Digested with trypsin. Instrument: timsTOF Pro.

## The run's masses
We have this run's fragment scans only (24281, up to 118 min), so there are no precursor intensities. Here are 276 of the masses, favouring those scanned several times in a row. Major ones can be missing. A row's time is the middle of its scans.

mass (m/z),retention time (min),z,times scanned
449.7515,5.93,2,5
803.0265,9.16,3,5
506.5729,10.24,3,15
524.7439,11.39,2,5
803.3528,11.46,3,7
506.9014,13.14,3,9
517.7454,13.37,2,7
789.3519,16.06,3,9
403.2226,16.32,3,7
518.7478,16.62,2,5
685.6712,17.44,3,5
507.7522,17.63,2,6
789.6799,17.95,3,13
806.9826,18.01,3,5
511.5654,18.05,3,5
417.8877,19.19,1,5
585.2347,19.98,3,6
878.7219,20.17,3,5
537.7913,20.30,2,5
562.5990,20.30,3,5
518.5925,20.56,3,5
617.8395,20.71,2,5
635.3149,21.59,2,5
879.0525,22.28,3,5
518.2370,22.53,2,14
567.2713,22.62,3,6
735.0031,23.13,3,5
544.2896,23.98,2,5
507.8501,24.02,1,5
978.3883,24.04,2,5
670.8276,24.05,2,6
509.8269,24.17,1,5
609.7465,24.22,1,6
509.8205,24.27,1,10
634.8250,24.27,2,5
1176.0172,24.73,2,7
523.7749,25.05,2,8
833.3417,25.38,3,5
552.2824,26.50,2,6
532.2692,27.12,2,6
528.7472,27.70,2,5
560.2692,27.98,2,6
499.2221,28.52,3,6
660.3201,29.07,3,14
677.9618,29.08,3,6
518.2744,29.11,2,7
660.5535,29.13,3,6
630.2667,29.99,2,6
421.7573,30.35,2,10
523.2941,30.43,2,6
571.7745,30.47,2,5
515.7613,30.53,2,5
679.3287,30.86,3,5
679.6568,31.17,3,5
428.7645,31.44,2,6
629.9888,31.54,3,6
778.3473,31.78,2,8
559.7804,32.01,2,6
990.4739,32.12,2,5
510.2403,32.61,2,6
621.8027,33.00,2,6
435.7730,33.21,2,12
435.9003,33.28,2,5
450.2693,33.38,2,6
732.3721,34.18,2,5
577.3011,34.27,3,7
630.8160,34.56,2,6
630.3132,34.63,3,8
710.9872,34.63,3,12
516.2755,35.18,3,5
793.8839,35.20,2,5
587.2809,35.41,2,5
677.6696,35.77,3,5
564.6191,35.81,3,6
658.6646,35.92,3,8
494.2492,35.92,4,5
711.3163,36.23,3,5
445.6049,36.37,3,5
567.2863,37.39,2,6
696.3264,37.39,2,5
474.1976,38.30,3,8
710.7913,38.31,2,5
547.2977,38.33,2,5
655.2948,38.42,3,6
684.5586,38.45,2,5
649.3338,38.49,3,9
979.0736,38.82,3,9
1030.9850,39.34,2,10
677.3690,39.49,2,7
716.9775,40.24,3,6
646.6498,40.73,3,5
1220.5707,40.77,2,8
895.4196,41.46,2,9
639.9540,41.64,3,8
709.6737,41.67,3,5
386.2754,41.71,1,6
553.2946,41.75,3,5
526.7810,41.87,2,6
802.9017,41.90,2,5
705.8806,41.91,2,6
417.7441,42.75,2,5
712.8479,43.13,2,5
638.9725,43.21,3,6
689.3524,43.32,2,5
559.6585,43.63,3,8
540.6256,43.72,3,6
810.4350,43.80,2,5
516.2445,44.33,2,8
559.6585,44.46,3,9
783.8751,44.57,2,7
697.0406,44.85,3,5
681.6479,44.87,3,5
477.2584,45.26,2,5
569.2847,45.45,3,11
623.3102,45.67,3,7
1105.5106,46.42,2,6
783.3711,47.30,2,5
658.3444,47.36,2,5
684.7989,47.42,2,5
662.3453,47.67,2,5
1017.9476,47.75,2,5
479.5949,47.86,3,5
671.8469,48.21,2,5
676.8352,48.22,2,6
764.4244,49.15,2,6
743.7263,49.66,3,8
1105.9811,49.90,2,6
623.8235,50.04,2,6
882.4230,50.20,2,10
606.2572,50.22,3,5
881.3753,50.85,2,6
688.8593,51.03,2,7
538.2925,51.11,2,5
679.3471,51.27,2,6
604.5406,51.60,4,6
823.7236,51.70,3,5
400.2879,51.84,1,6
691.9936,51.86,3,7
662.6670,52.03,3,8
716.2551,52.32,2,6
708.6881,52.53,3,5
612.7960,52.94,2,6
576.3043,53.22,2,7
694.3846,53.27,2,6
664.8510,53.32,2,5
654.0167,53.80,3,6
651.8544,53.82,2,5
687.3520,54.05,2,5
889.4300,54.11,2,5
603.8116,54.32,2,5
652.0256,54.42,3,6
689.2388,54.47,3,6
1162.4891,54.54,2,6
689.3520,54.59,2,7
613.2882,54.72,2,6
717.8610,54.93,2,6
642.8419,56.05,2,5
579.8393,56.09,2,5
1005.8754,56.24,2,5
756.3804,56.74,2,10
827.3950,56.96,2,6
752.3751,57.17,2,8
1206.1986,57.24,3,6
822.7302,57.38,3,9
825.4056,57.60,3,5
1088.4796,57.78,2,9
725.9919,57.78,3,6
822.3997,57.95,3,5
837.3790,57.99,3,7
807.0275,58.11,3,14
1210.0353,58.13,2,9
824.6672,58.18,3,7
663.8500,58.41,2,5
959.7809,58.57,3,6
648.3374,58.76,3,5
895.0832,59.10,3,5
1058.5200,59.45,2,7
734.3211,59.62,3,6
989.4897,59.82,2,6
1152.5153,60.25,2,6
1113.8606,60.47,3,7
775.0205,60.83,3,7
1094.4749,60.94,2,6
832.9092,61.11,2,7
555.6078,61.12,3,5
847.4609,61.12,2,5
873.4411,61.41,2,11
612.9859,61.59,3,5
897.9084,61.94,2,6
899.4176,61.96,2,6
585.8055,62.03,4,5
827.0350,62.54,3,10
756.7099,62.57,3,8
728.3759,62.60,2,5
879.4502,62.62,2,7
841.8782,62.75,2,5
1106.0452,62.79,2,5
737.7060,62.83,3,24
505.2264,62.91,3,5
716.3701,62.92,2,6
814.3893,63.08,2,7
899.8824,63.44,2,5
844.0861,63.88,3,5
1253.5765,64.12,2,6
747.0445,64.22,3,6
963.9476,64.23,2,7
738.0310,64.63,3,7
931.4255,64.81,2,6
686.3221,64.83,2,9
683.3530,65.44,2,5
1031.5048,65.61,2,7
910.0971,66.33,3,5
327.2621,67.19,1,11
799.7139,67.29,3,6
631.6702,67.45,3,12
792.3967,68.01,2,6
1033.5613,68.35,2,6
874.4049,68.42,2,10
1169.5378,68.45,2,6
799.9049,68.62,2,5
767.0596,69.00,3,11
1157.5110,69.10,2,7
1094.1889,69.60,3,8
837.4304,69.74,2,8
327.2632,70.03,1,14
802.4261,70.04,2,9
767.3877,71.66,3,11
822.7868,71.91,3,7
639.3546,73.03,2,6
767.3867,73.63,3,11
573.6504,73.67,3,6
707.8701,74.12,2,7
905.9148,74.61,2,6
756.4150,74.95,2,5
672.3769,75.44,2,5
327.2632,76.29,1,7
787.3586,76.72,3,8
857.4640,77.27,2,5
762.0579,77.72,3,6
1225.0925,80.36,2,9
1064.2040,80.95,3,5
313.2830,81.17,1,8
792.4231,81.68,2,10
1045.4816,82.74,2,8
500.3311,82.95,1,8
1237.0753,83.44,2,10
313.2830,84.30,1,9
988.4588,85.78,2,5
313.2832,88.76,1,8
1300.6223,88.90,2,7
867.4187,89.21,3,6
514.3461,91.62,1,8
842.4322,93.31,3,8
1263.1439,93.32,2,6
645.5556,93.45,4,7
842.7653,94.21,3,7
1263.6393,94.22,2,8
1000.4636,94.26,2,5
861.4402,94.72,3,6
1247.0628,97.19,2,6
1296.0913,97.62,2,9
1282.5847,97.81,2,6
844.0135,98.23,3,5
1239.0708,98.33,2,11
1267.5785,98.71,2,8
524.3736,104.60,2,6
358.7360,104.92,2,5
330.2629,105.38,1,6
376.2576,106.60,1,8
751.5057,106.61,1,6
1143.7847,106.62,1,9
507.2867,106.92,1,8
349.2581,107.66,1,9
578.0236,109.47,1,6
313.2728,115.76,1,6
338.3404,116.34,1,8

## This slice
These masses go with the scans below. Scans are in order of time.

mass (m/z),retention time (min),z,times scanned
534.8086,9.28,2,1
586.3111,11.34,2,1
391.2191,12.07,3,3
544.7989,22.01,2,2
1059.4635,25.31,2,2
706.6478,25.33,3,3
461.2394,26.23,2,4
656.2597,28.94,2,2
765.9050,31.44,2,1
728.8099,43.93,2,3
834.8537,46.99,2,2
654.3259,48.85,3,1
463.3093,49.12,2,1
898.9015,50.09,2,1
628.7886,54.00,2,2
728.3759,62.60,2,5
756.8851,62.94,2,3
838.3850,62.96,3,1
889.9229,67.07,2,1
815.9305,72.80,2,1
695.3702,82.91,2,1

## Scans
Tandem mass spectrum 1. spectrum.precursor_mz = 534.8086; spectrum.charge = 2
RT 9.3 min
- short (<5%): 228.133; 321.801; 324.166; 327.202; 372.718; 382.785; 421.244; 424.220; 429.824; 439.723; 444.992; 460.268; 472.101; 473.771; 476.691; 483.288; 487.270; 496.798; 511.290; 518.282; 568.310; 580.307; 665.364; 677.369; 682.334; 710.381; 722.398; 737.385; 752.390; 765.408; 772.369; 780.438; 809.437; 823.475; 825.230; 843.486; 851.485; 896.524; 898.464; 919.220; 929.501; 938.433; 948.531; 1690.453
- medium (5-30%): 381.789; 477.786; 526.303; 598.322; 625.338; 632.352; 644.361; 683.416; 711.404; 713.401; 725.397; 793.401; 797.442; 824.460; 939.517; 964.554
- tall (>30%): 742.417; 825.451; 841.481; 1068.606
Interpretation: NIVVRENPK [almost certain]
Assigned peaks: 228.13 [b2], 327.20 [b3], 421.24 [y7++], 477.79 [y8++], 625.34 [y5-H2O], 683.42 [a6], 711.40 [b6], 725.40 [y6-NH3], 742.42 [y6], 823.48 [y7-H2O], 824.46 [y7-NH3], 825.45 [b7], 841.48 [y7], 1068.61 [precursor]

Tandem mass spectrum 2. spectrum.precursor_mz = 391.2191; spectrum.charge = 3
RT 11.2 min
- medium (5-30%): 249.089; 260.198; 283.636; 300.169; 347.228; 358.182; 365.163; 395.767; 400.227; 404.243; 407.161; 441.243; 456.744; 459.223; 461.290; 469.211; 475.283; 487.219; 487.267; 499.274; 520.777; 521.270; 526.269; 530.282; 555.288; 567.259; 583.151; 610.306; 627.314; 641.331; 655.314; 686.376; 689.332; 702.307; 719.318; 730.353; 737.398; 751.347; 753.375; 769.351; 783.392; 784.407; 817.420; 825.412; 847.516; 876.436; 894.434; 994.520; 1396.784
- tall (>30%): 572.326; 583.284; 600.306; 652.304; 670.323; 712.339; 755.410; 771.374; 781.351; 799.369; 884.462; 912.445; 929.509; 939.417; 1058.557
Interpretation: IESRNPAGSIK [almost certain]
Assigned peaks: 260.20 [y2], 347.23 [y3], 358.18 [internal SRN], 404.24 [y4], 456.74 [y9-NH3++], 475.28 [y5], 487.22 [internal ESRN], 520.78 [y10-H2O++], 521.27 [y10-NH3++], 572.33 [y6], 583.28 [b5-NH3], 600.31 [b5], 686.38 [y7], 825.41 [b8], 894.43 [b9-H2O], 912.45 [b9], 929.51 [y9], 1058.56 [y10]

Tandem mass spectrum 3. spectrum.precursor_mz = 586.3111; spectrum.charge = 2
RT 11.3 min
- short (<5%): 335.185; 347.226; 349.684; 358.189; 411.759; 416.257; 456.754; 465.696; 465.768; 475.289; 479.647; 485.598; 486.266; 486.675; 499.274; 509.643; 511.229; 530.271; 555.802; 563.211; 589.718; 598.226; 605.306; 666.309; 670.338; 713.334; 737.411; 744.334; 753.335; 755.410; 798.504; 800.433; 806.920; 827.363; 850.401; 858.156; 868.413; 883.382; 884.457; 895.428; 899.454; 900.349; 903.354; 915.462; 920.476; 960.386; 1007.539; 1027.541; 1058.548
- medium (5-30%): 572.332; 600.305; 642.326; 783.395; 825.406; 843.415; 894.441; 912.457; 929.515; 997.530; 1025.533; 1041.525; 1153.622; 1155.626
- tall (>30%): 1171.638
Same neutral mass as scan 2, at another charge and at about the same time. Recurring here: scan 2's b5, b8, b9, y3, y5, y6, y9 and y10.
Interpretation: IESRNPAGSIK [highly likely]
Assigned peaks: 335.19 [y7-NH3++], 347.23 [y3], 456.75 [y9-NH3++], 475.29 [y5], 486.27 [b4], 572.33 [y6], 600.31 [b5], 825.41 [b8], 884.46 [a9], 894.44 [b9-H2O], 895.43 [b9-NH3], 912.46 [b9], 929.52 [y9], 997.53 [a10], 1007.54 [b10-H2O], 1025.53 [b10], 1041.53 [y10-NH3], 1058.55 [y10], 1171.64 [precursor]

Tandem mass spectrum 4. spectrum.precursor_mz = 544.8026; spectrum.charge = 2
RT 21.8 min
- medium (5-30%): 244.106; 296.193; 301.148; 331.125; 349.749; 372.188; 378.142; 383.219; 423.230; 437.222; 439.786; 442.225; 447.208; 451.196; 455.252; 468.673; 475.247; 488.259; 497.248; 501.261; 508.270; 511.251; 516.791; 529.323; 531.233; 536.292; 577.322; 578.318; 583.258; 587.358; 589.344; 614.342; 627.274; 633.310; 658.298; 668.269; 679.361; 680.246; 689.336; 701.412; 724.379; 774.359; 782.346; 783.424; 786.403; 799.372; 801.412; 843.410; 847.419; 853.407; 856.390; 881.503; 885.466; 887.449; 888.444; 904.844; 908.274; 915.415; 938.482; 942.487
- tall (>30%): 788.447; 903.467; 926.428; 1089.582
Interpretation: GKDSILNDVK [almost certain]
Assigned peaks: 301.15 [b3], 442.23 [internal LNDV], 475.25 [y4], 501.26 [b5], 614.34 [b6], 701.41 [y6], 788.45 [y7], 843.41 [b8], 885.47 [y8-H2O], 903.47 [y8], 942.49 [b9]

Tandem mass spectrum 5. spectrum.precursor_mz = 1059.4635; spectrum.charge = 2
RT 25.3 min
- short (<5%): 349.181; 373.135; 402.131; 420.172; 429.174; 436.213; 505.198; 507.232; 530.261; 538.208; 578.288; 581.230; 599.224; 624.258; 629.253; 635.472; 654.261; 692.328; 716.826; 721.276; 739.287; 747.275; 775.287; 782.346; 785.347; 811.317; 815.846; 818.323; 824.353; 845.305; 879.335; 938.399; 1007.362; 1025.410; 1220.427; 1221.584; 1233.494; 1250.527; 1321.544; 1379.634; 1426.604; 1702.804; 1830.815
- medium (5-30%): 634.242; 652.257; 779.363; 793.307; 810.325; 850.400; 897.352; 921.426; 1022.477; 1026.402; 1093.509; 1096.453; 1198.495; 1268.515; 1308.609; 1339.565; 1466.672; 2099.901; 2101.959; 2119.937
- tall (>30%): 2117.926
Interpretation: SNSEAYSASQATAASNAASSSR [almost certain]
Assigned peaks: 349.18 [y3], 436.21 [y4], 578.29 [y6], 624.26 [a6], 634.24 [b6-H2O], 652.26 [b6], 692.33 [y7], 721.28 [b7-H2O], 739.29 [b7], 779.36 [y8], 793.31 [b8-NH3], 810.33 [b8], 850.40 [y9], 879.34 [b9-H2O], 897.35 [b9], 921.43 [y10], 1022.48 [y11], 1025.41 [b10], 1093.51 [y12], 1096.45 [b11], 1221.58 [y13], 1250.53 [b13-H2O], 1268.52 [b13], 1308.61 [y14], 1321.54 [b14-H2O], 1339.57 [b14], 1379.63 [y15], 1426.60 [b15], 1466.67 [y16], 2117.93 [precursor]

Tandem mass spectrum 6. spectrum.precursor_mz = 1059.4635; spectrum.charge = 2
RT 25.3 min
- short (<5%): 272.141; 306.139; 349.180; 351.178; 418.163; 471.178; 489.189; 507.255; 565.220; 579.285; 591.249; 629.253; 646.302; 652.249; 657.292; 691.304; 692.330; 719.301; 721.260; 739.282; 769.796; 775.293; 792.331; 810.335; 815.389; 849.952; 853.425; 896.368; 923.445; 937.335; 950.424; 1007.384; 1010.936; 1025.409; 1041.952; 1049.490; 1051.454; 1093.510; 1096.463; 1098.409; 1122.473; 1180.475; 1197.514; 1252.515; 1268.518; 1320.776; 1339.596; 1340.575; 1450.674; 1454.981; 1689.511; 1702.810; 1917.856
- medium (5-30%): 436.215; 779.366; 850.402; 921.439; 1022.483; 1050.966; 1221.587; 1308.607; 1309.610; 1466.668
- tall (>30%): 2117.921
The same precursor as scan 5 and at about the same time. The peaks in common include scan 5's y8, y9, y10, y11, y12, y13, y14 and y16.
Interpretation: SNSEAYSASQATAASNAASSSR [almost certain]
Assigned peaks: 349.18 [y3], 418.16 [b4], 436.22 [y4], 471.18 [b5-H2O], 489.19 [b5], 507.26 [y5], 646.30 [y14-NH3++], 652.25 [b6], 692.33 [y7], 739.28 [b7], 779.37 [y8], 792.33 [b8-H2O], 810.34 [b8], 815.39 [y17++], 850.40 [y9], 921.44 [y10], 950.42 [y20-NH3++], 1022.48 [y11], 1025.41 [b10], 1050.97 [precursor-NH3++], 1093.51 [y12], 1096.46 [b11], 1180.48 [b12-NH3], 1197.51 [b12], 1221.59 [y13], 1268.52 [b13], 1308.61 [y14], 1309.61 [y14 13C], 1339.60 [b14], 1466.67 [y16], 2117.92 [precursor]

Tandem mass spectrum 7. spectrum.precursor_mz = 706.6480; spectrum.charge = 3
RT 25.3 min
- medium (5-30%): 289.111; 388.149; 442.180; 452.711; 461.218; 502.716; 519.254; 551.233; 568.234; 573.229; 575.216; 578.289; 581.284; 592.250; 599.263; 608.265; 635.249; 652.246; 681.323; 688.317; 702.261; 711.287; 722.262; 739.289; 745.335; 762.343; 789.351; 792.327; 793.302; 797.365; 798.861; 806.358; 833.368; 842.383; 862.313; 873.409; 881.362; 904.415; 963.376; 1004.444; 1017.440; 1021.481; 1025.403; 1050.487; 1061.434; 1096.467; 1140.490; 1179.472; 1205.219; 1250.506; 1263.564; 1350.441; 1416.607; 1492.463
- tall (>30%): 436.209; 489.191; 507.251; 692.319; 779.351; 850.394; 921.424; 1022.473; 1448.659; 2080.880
Same neutral mass as scan 5, in a different charge state and at about the same time. Recurring here: that scan's b11, y4, y6, y7, y8, y9, y10 and y11.
Interpretation: SNSEAYSASQATAASNAASSSR [almost certain]
Assigned peaks: 289.11 [b3], 436.21 [y4], 452.71 [y10-NH3++], 461.22 [y10++], 489.19 [b5], 507.25 [y5], 578.29 [y6], 652.25 [b6], 681.32 [y15-H2O++], 692.32 [y7], 711.29 [a7], 722.26 [b7-NH3], 739.29 [b7], 762.34 [y8-NH3], 779.35 [y8], 792.33 [b8-H2O], 793.30 [b8-NH3], 806.36 [y17-H2O++], 833.37 [y9-NH3], 842.38 [y18-NH3++], 850.39 [y9], 904.42 [y10-NH3], 921.42 [y10], 1022.47 [y11], 1025.40 [b10], 1096.47 [b11], 1179.47 [b12-H2O], 1250.51 [b13-H2O], 1448.66 [y16-H2O]

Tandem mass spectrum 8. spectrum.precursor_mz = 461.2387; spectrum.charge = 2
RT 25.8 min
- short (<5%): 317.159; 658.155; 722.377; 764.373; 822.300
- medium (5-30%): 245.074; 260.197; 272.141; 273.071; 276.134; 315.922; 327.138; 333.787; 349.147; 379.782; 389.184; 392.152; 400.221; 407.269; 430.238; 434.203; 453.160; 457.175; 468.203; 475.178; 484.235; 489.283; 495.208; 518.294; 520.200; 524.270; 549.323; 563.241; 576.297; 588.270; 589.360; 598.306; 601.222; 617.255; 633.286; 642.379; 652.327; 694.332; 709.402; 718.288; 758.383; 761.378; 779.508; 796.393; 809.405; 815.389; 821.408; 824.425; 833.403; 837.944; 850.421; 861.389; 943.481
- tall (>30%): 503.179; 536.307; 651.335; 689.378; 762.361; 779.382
Interpretation: AAQDEFLK [almost certain]
Assigned peaks: 260.20 [y2], 407.27 [y3], 518.29 [y4-H2O], 520.20 [internal QDEF], 536.31 [y4], 651.34 [y5], 761.38 [y6-H2O], 762.36 [y6-NH3], 779.38 [y6], 833.40 [y7-NH3], 850.42 [y7]

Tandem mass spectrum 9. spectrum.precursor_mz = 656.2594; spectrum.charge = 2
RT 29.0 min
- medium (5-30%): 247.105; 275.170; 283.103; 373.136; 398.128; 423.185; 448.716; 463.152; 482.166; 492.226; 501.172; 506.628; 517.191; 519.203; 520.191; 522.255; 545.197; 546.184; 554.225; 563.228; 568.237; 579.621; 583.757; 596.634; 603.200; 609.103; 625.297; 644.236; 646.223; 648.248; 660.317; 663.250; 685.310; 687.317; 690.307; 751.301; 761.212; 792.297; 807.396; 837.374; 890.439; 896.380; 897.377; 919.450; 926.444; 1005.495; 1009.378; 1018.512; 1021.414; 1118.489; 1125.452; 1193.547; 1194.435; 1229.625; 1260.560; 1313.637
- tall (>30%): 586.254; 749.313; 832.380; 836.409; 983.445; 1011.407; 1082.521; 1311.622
Interpretation: EGNDFYYEM(+15.99)K [almost certain]
Assigned peaks: 283.10 [b3-H2O], 398.13 [b4-H2O], 423.19 [y3], 522.26 [y4-CH4SO], 545.20 [b5-H2O], 546.18 [b5-NH3], 554.23 [y8-H2O++], 563.23 [y8++], 568.24 [y4-H2O], 586.25 [y4], 685.31 [y5-CH4SO], 749.31 [y5], 832.38 [y6-CH4SO], 896.38 [y6], 1011.41 [y7], 1125.45 [y8]

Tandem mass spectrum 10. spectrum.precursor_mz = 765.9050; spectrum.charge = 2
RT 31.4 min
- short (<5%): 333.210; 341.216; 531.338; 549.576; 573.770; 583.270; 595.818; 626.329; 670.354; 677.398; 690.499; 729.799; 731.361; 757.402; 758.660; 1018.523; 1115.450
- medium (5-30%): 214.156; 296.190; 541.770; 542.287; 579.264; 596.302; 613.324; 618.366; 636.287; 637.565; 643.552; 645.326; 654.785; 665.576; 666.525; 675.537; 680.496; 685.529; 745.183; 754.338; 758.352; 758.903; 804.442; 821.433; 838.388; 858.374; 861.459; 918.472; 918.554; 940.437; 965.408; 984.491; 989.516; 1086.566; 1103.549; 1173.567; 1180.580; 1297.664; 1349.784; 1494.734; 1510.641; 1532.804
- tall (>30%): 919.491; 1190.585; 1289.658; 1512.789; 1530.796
Interpretation: QIVSNAGGEGSVVVSK [almost certain]
Assigned peaks: 214.16 [a2], 333.21 [y3], 341.22 [b3], 531.34 [y5], 542.29 [b5], 596.30 [b6-NH3], 613.32 [b6], 618.37 [y6], 645.33 [y14++], 670.35 [b7], 757.40 [precursor-NH3++], 804.44 [y8], 838.39 [b9-H2O], 861.46 [y9], 918.47 [y10], 989.52 [y11], 1103.55 [y12], 1173.57 [y13-NH3], 1180.58 [b13-H2O], 1190.59 [y13], 1289.66 [y14], 1297.66 [b14], 1530.80 [precursor]

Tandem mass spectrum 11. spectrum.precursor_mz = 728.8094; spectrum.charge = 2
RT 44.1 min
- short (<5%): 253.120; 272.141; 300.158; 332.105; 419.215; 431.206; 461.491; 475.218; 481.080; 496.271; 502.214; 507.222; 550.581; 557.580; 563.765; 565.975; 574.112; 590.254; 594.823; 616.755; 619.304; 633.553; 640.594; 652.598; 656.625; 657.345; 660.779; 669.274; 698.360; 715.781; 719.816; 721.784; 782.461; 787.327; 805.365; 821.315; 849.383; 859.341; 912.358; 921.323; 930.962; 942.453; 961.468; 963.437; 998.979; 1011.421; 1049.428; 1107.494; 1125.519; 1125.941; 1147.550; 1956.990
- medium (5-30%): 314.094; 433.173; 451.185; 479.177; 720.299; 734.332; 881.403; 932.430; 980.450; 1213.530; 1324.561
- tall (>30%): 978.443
Interpretation: EDSFPFDQTNEK [highly likely]
Assigned peaks: 314.09 [b3-H2O], 332.11 [b3], 451.19 [a4], 479.18 [b4], 507.22 [internal FPFD], 619.30 [y5], 719.82 [precursor-H2O++], 720.30 [precursor-NH3++], 734.33 [y6], 881.40 [y7], 978.44 [y8], 1049.43 [b9-H2O], 1125.52 [y9]

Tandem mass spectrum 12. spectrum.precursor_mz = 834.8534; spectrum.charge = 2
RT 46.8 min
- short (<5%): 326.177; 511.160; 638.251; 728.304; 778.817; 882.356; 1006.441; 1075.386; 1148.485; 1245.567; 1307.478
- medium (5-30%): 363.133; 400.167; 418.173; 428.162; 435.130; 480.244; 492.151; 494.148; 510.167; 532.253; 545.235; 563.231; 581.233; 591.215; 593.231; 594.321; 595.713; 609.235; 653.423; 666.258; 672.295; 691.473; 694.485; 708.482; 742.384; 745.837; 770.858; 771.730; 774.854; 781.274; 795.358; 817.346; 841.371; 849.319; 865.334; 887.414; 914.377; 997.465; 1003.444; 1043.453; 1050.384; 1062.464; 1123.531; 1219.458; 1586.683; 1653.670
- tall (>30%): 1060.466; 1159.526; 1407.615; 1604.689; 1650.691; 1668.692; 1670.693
Interpretation: GGMTM(+31.99)VGDM(+15.99)FNYGLK [less likely]; GGM(+31.99)TMVGDM(+15.99)FNYGLK [less likely]
Assigned peaks, assuming the first: 492.15 [b5-H2O], 510.17 [b5], 591.22 [b6-H2O], 594.32 [y5], 609.24 [b6], 666.26 [b7], 781.27 [b8], 1003.44 [y8], 1043.45 [y9-NH3], 1060.47 [y9], 1075.39 [b10], 1159.53 [y10], 1668.69 [precursor]

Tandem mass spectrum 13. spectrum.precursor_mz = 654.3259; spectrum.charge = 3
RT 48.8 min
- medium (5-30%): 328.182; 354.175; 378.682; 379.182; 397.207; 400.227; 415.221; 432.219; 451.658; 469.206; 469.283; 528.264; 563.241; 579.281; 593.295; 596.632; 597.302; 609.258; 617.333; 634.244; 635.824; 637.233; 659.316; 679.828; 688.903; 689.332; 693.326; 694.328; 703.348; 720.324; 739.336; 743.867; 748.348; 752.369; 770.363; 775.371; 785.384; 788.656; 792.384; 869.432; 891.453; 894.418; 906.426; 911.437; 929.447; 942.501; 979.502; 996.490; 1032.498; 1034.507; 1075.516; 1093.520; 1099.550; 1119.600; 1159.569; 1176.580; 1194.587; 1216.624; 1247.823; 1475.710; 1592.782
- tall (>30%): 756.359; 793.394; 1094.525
Interpretation: GGASVNVC(+57.02)ALYLPNSSHSK [highly likely]
Assigned peaks: 354.18 [b5-H2O], 378.68 [y7++], 469.21 [b6-NH3], 659.32 [y6], 679.83 [y12-H2O++], 739.34 [y7-NH3], 756.36 [y7], 869.43 [y8], 911.44 [b10-H2O], 929.45 [b10], 1032.50 [y9], 1216.62 [y11], 1475.71 [y13]
Probably mixed in: LVDSVVNFQER, charge 2, m/z 653.34; its peaks: 328.18 [b3], 432.22 [y3], 579.28 [y4], 693.33 [y5], 1093.52 [y9]

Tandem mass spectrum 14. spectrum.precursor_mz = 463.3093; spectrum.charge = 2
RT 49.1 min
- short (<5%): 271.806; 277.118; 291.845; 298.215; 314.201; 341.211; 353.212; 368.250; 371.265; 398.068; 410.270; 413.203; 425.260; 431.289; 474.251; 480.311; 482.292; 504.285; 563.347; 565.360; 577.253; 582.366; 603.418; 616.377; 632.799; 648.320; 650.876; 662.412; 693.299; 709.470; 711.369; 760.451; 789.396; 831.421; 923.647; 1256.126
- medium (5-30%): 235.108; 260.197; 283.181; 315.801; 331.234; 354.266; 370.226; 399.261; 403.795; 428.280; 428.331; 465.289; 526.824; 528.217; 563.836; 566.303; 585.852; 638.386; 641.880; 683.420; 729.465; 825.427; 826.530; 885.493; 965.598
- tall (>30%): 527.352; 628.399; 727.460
Interpretation: VVVTVPALK [almost certain]
Assigned peaks: 260.20 [y2], 298.22 [b3], 314.20 [y3-NH3], 331.23 [y3], 371.27 [a4], 399.26 [b4], 428.28 [y4], 480.31 [b5-H2O], 527.35 [y5], 628.40 [y6], 709.47 [y7-H2O], 727.46 [y7], 826.53 [y8]

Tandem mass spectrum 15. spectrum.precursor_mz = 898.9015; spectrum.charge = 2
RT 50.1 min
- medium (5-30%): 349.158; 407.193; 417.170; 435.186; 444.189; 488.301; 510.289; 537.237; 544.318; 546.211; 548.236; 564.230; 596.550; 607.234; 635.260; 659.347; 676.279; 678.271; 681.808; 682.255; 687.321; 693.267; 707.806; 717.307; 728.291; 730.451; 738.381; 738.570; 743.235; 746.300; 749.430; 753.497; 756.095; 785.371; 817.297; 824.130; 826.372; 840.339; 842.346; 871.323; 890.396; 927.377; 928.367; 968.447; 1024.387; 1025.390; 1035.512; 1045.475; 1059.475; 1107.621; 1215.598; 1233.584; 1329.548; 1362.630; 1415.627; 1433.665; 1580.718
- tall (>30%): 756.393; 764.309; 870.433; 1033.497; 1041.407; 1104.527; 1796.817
Interpretation: SEFAEEAYNPDGLAQR [almost certain]
Assigned peaks: 407.19 [a4], 417.17 [b4-H2O], 435.19 [b4], 544.32 [y5], 546.21 [b5-H2O], 564.23 [b5], 659.35 [y6], 681.81 [y12++], 693.27 [b6], 738.38 [y7-H2O], 746.30 [b7-H2O], 756.39 [y7], 764.31 [b7], 870.43 [y8], 890.40 [precursor-NH3++], 927.38 [b8], 1024.39 [b9-NH3], 1025.39 [b9-NH3 13C], 1033.50 [y9], 1041.41 [b9], 1104.53 [y10], 1215.60 [y11-H2O], 1233.58 [y11], 1362.63 [y12], 1415.63 [y13-H2O], 1433.67 [y13], 1580.72 [y14]

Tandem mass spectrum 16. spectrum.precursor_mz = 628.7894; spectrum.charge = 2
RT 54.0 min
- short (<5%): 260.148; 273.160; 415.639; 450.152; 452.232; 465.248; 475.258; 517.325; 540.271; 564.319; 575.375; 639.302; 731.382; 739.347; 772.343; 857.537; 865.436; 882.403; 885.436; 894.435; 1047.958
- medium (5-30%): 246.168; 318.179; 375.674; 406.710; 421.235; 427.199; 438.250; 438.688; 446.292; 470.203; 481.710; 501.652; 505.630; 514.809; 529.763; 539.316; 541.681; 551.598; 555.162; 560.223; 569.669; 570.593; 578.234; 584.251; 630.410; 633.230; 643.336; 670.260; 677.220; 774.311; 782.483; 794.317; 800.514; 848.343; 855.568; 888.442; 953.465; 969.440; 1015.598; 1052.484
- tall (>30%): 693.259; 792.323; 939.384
Interpretation: GFIFVDENC(+57.02)R [almost certain]
Assigned peaks: 318.18 [b3], 465.25 [b4], 470.20 [y7++], 560.22 [y4-H2O], 564.32 [b5], 578.23 [y4], 693.26 [y5], 774.31 [y6-H2O], 792.32 [y6], 939.38 [y7], 1052.48 [y8]

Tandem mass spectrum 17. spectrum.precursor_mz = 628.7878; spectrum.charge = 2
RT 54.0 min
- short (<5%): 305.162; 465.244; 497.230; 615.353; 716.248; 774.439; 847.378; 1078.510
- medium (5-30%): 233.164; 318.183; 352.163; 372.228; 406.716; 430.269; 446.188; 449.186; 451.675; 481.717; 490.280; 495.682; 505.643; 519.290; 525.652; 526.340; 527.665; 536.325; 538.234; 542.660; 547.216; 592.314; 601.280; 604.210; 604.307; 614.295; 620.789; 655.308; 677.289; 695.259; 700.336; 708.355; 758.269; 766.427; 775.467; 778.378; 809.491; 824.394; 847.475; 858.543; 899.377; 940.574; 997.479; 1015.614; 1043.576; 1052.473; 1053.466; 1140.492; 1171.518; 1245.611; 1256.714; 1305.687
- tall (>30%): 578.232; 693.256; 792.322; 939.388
Same precursor as scan 16 and at about the same time. Recurring here: that scan's b4, y4, y5, y6, y7 and y8.
Interpretation: GFIFVDENC(+57.02)R [almost certain]
Assigned peaks: 449.19 [y3], 465.24 [b4], 578.23 [y4], 693.26 [y5], 792.32 [y6], 939.39 [y7], 1052.47 [y8]

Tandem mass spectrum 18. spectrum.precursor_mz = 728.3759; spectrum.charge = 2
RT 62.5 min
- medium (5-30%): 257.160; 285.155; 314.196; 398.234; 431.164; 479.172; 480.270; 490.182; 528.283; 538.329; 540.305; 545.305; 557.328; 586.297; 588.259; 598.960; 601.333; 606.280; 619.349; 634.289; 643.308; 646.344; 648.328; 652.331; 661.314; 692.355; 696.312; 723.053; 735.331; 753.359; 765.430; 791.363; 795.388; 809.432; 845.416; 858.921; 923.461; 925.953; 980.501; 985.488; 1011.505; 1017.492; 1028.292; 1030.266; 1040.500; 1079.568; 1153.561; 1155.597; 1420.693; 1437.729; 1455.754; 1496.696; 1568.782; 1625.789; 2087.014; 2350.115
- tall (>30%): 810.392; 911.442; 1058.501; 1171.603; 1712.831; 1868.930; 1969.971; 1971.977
Interpretation: GNLIFTGTGDGYLK [highly likely]
Assigned peaks: 257.16 [a3], 285.16 [b3], 398.23 [b4], 480.27 [y4], 528.28 [b5-NH3], 545.31 [b5], 586.30 [y11++], 646.34 [b6], 652.33 [y6], 753.36 [y7], 810.39 [y8], 911.44 [y9], 1040.50 [y10-H2O], 1058.50 [y10], 1153.56 [y11-H2O], 1171.60 [y11]
Probably mixed in: VITGVSGGEFGVVGKVEAYDAK, charge 3, m/z 728.04; its peaks: 557.33 [b6], 696.31 [y6], 795.39 [y7], 980.50 [y9], 1079.57 [y10], 1568.78 [y15], 1712.83 [y17], 1868.93 [y19], 1969.97 [y20]

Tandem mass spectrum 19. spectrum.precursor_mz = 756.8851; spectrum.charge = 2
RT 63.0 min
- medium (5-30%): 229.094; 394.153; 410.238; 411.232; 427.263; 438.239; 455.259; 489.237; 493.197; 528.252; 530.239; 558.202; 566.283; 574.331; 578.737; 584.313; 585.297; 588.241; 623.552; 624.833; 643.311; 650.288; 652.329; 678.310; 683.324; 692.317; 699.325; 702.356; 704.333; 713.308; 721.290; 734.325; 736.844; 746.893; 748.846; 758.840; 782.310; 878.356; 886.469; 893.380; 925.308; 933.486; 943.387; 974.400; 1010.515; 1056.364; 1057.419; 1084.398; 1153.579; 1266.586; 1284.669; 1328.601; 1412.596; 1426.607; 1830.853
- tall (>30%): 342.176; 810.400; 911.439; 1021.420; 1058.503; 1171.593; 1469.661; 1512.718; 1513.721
Interpretation: (+57.02)-GNLIFTGTGDGYLK [less likely]
Assigned peaks: 229.09 [b2], 342.18 [b3], 427.26 [a4], 438.24 [b4-NH3], 455.26 [b4], 584.31 [b5-H2O], 585.30 [b5-NH3], 652.33 [y6], 810.40 [y8], 911.44 [y9], 1058.50 [y10], 1153.58 [y11-H2O], 1171.59 [y11], 1284.67 [y12]

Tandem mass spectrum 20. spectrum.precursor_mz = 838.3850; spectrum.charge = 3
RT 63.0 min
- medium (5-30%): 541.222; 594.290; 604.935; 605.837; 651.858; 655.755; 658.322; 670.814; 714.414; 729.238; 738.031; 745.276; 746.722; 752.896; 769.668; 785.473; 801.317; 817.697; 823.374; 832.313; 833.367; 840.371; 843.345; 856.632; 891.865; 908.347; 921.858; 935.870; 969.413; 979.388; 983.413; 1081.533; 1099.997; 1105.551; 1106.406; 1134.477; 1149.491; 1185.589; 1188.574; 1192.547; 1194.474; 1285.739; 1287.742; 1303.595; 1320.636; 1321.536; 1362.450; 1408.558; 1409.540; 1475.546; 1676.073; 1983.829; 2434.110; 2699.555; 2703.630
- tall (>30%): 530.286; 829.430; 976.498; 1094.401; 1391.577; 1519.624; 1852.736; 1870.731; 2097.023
Interpretation: NAHSDGYYADVQSEFDAIPNTAK [highly likely]
Assigned peaks: 530.29 [y5], 714.41 [y7], 745.28 [b7], 829.43 [y8], 908.35 [b8], 935.87 [b17++], 976.50 [y9], 979.39 [b9], 983.41 [b18-H2O++], 1094.40 [b10], 1105.55 [y10], 1303.60 [y12-NH3], 1320.64 [y12], 1321.54 [b12], 1408.56 [b13], 1519.62 [b14-H2O], 1852.74 [b17-H2O], 1870.73 [b17], 1983.83 [b18]

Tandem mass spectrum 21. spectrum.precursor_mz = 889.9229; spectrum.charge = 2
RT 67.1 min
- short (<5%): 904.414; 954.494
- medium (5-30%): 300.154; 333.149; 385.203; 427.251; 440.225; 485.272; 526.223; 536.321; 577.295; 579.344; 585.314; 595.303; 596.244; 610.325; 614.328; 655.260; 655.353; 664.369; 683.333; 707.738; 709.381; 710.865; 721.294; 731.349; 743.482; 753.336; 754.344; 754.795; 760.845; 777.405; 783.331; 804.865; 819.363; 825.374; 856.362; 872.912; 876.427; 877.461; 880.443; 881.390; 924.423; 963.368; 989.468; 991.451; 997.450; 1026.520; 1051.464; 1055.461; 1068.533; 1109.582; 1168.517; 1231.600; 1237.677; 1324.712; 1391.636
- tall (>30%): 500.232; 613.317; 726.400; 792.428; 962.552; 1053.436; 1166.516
Interpretation: LDAAELLGNEADQYEK [highly likely]
Assigned peaks: 300.15 [b3], 385.20 [internal AAEL], 427.25 [internal AELL], 500.23 [b5], 595.30 [b6-H2O], 613.32 [b6], 726.40 [b7], 731.35 [y13-H2O++], 753.34 [y6], 880.44 [b9-NH3], 1053.44 [y9], 1166.52 [y10], 1391.64 [y12-NH3]

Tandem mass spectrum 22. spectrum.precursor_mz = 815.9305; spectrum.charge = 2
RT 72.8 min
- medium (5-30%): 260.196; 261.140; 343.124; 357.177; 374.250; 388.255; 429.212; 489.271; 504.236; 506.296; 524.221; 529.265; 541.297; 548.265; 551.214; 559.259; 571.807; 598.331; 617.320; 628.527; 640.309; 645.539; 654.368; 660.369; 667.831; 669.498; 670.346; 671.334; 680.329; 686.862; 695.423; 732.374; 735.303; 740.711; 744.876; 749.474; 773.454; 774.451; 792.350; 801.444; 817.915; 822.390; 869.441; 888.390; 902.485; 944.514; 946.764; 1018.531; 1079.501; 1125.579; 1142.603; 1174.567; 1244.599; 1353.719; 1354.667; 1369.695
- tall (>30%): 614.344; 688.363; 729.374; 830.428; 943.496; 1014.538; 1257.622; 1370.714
Interpretation: FIIDQAITDPEQLK [almost certain]
Assigned peaks: 260.20 [y2], 357.18 [internal IDQ], 374.25 [b3], 388.26 [y3], 489.27 [b4], 571.81 [y10++], 614.34 [y5], 617.32 [b5], 660.37 [a6], 670.35 [b6-H2O], 671.33 [b6-NH3], 688.36 [b6], 729.37 [y6], 773.45 [a7], 801.44 [b7], 830.43 [y7], 902.49 [b8], 943.50 [y8], 1014.54 [y9], 1125.58 [y10-NH3], 1142.60 [y10], 1257.62 [y11], 1354.67 [b12-NH3], 1370.71 [y12]

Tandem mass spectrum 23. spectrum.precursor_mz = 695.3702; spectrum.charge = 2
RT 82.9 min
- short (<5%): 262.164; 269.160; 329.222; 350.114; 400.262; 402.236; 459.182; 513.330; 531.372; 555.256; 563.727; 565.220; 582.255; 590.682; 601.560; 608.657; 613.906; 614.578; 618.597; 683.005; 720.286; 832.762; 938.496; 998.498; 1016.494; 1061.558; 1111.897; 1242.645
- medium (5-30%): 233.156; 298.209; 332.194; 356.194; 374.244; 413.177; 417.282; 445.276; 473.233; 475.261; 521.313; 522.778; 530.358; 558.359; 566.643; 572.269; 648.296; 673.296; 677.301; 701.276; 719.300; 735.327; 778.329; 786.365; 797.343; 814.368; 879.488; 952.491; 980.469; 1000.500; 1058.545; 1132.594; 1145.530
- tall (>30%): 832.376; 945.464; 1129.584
Interpretation: FIALLPYTDSHL [almost certain]
Assigned peaks: 269.16 [y2], 298.21 [internal IAL], 332.19 [b3], 356.19 [y3], 417.28 [a4], 445.28 [b4], 473.23 [y8++], 558.36 [b5], 572.27 [y5], 735.33 [y6], 814.37 [y7-H2O], 832.38 [y7], 945.46 [y8], 1058.55 [y9], 1129.58 [y10], 1242.65 [y11]

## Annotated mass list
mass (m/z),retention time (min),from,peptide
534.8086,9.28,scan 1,NIVVRENPK
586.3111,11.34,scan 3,IESRNPAGSIK
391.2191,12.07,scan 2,IESRNPAGSIK
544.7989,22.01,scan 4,GKDSILNDVK
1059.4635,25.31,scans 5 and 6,SNSEAYSASQATAASNAASSSR
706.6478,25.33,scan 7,SNSEAYSASQATAASNAASSSR
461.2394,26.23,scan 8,AAQDEFLK
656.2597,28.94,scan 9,EGNDFYYEM(+15.99)K
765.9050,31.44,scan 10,QIVSNAGGEGSVVVSK
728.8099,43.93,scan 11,EDSFPFDQTNEK
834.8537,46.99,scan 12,GGMTM(+31.99)VGDM(+15.99)FNYGLK (only a guess)
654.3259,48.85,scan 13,GGASVNVC(+57.02)ALYLPNSSHSK
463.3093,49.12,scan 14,VVVTVPALK
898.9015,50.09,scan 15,SEFAEEAYNPDGLAQR
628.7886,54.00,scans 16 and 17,GFIFVDENC(+57.02)R
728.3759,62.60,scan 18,GNLIFTGTGDGYLK
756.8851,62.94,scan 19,(+57.02)-GNLIFTGTGDGYLK (only a guess)
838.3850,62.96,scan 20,NAHSDGYYADVQSEFDAIPNTAK
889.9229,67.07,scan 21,LDAAELLGNEADQYEK
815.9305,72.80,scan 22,FIIDQAITDPEQLK
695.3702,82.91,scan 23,FIALLPYTDSHL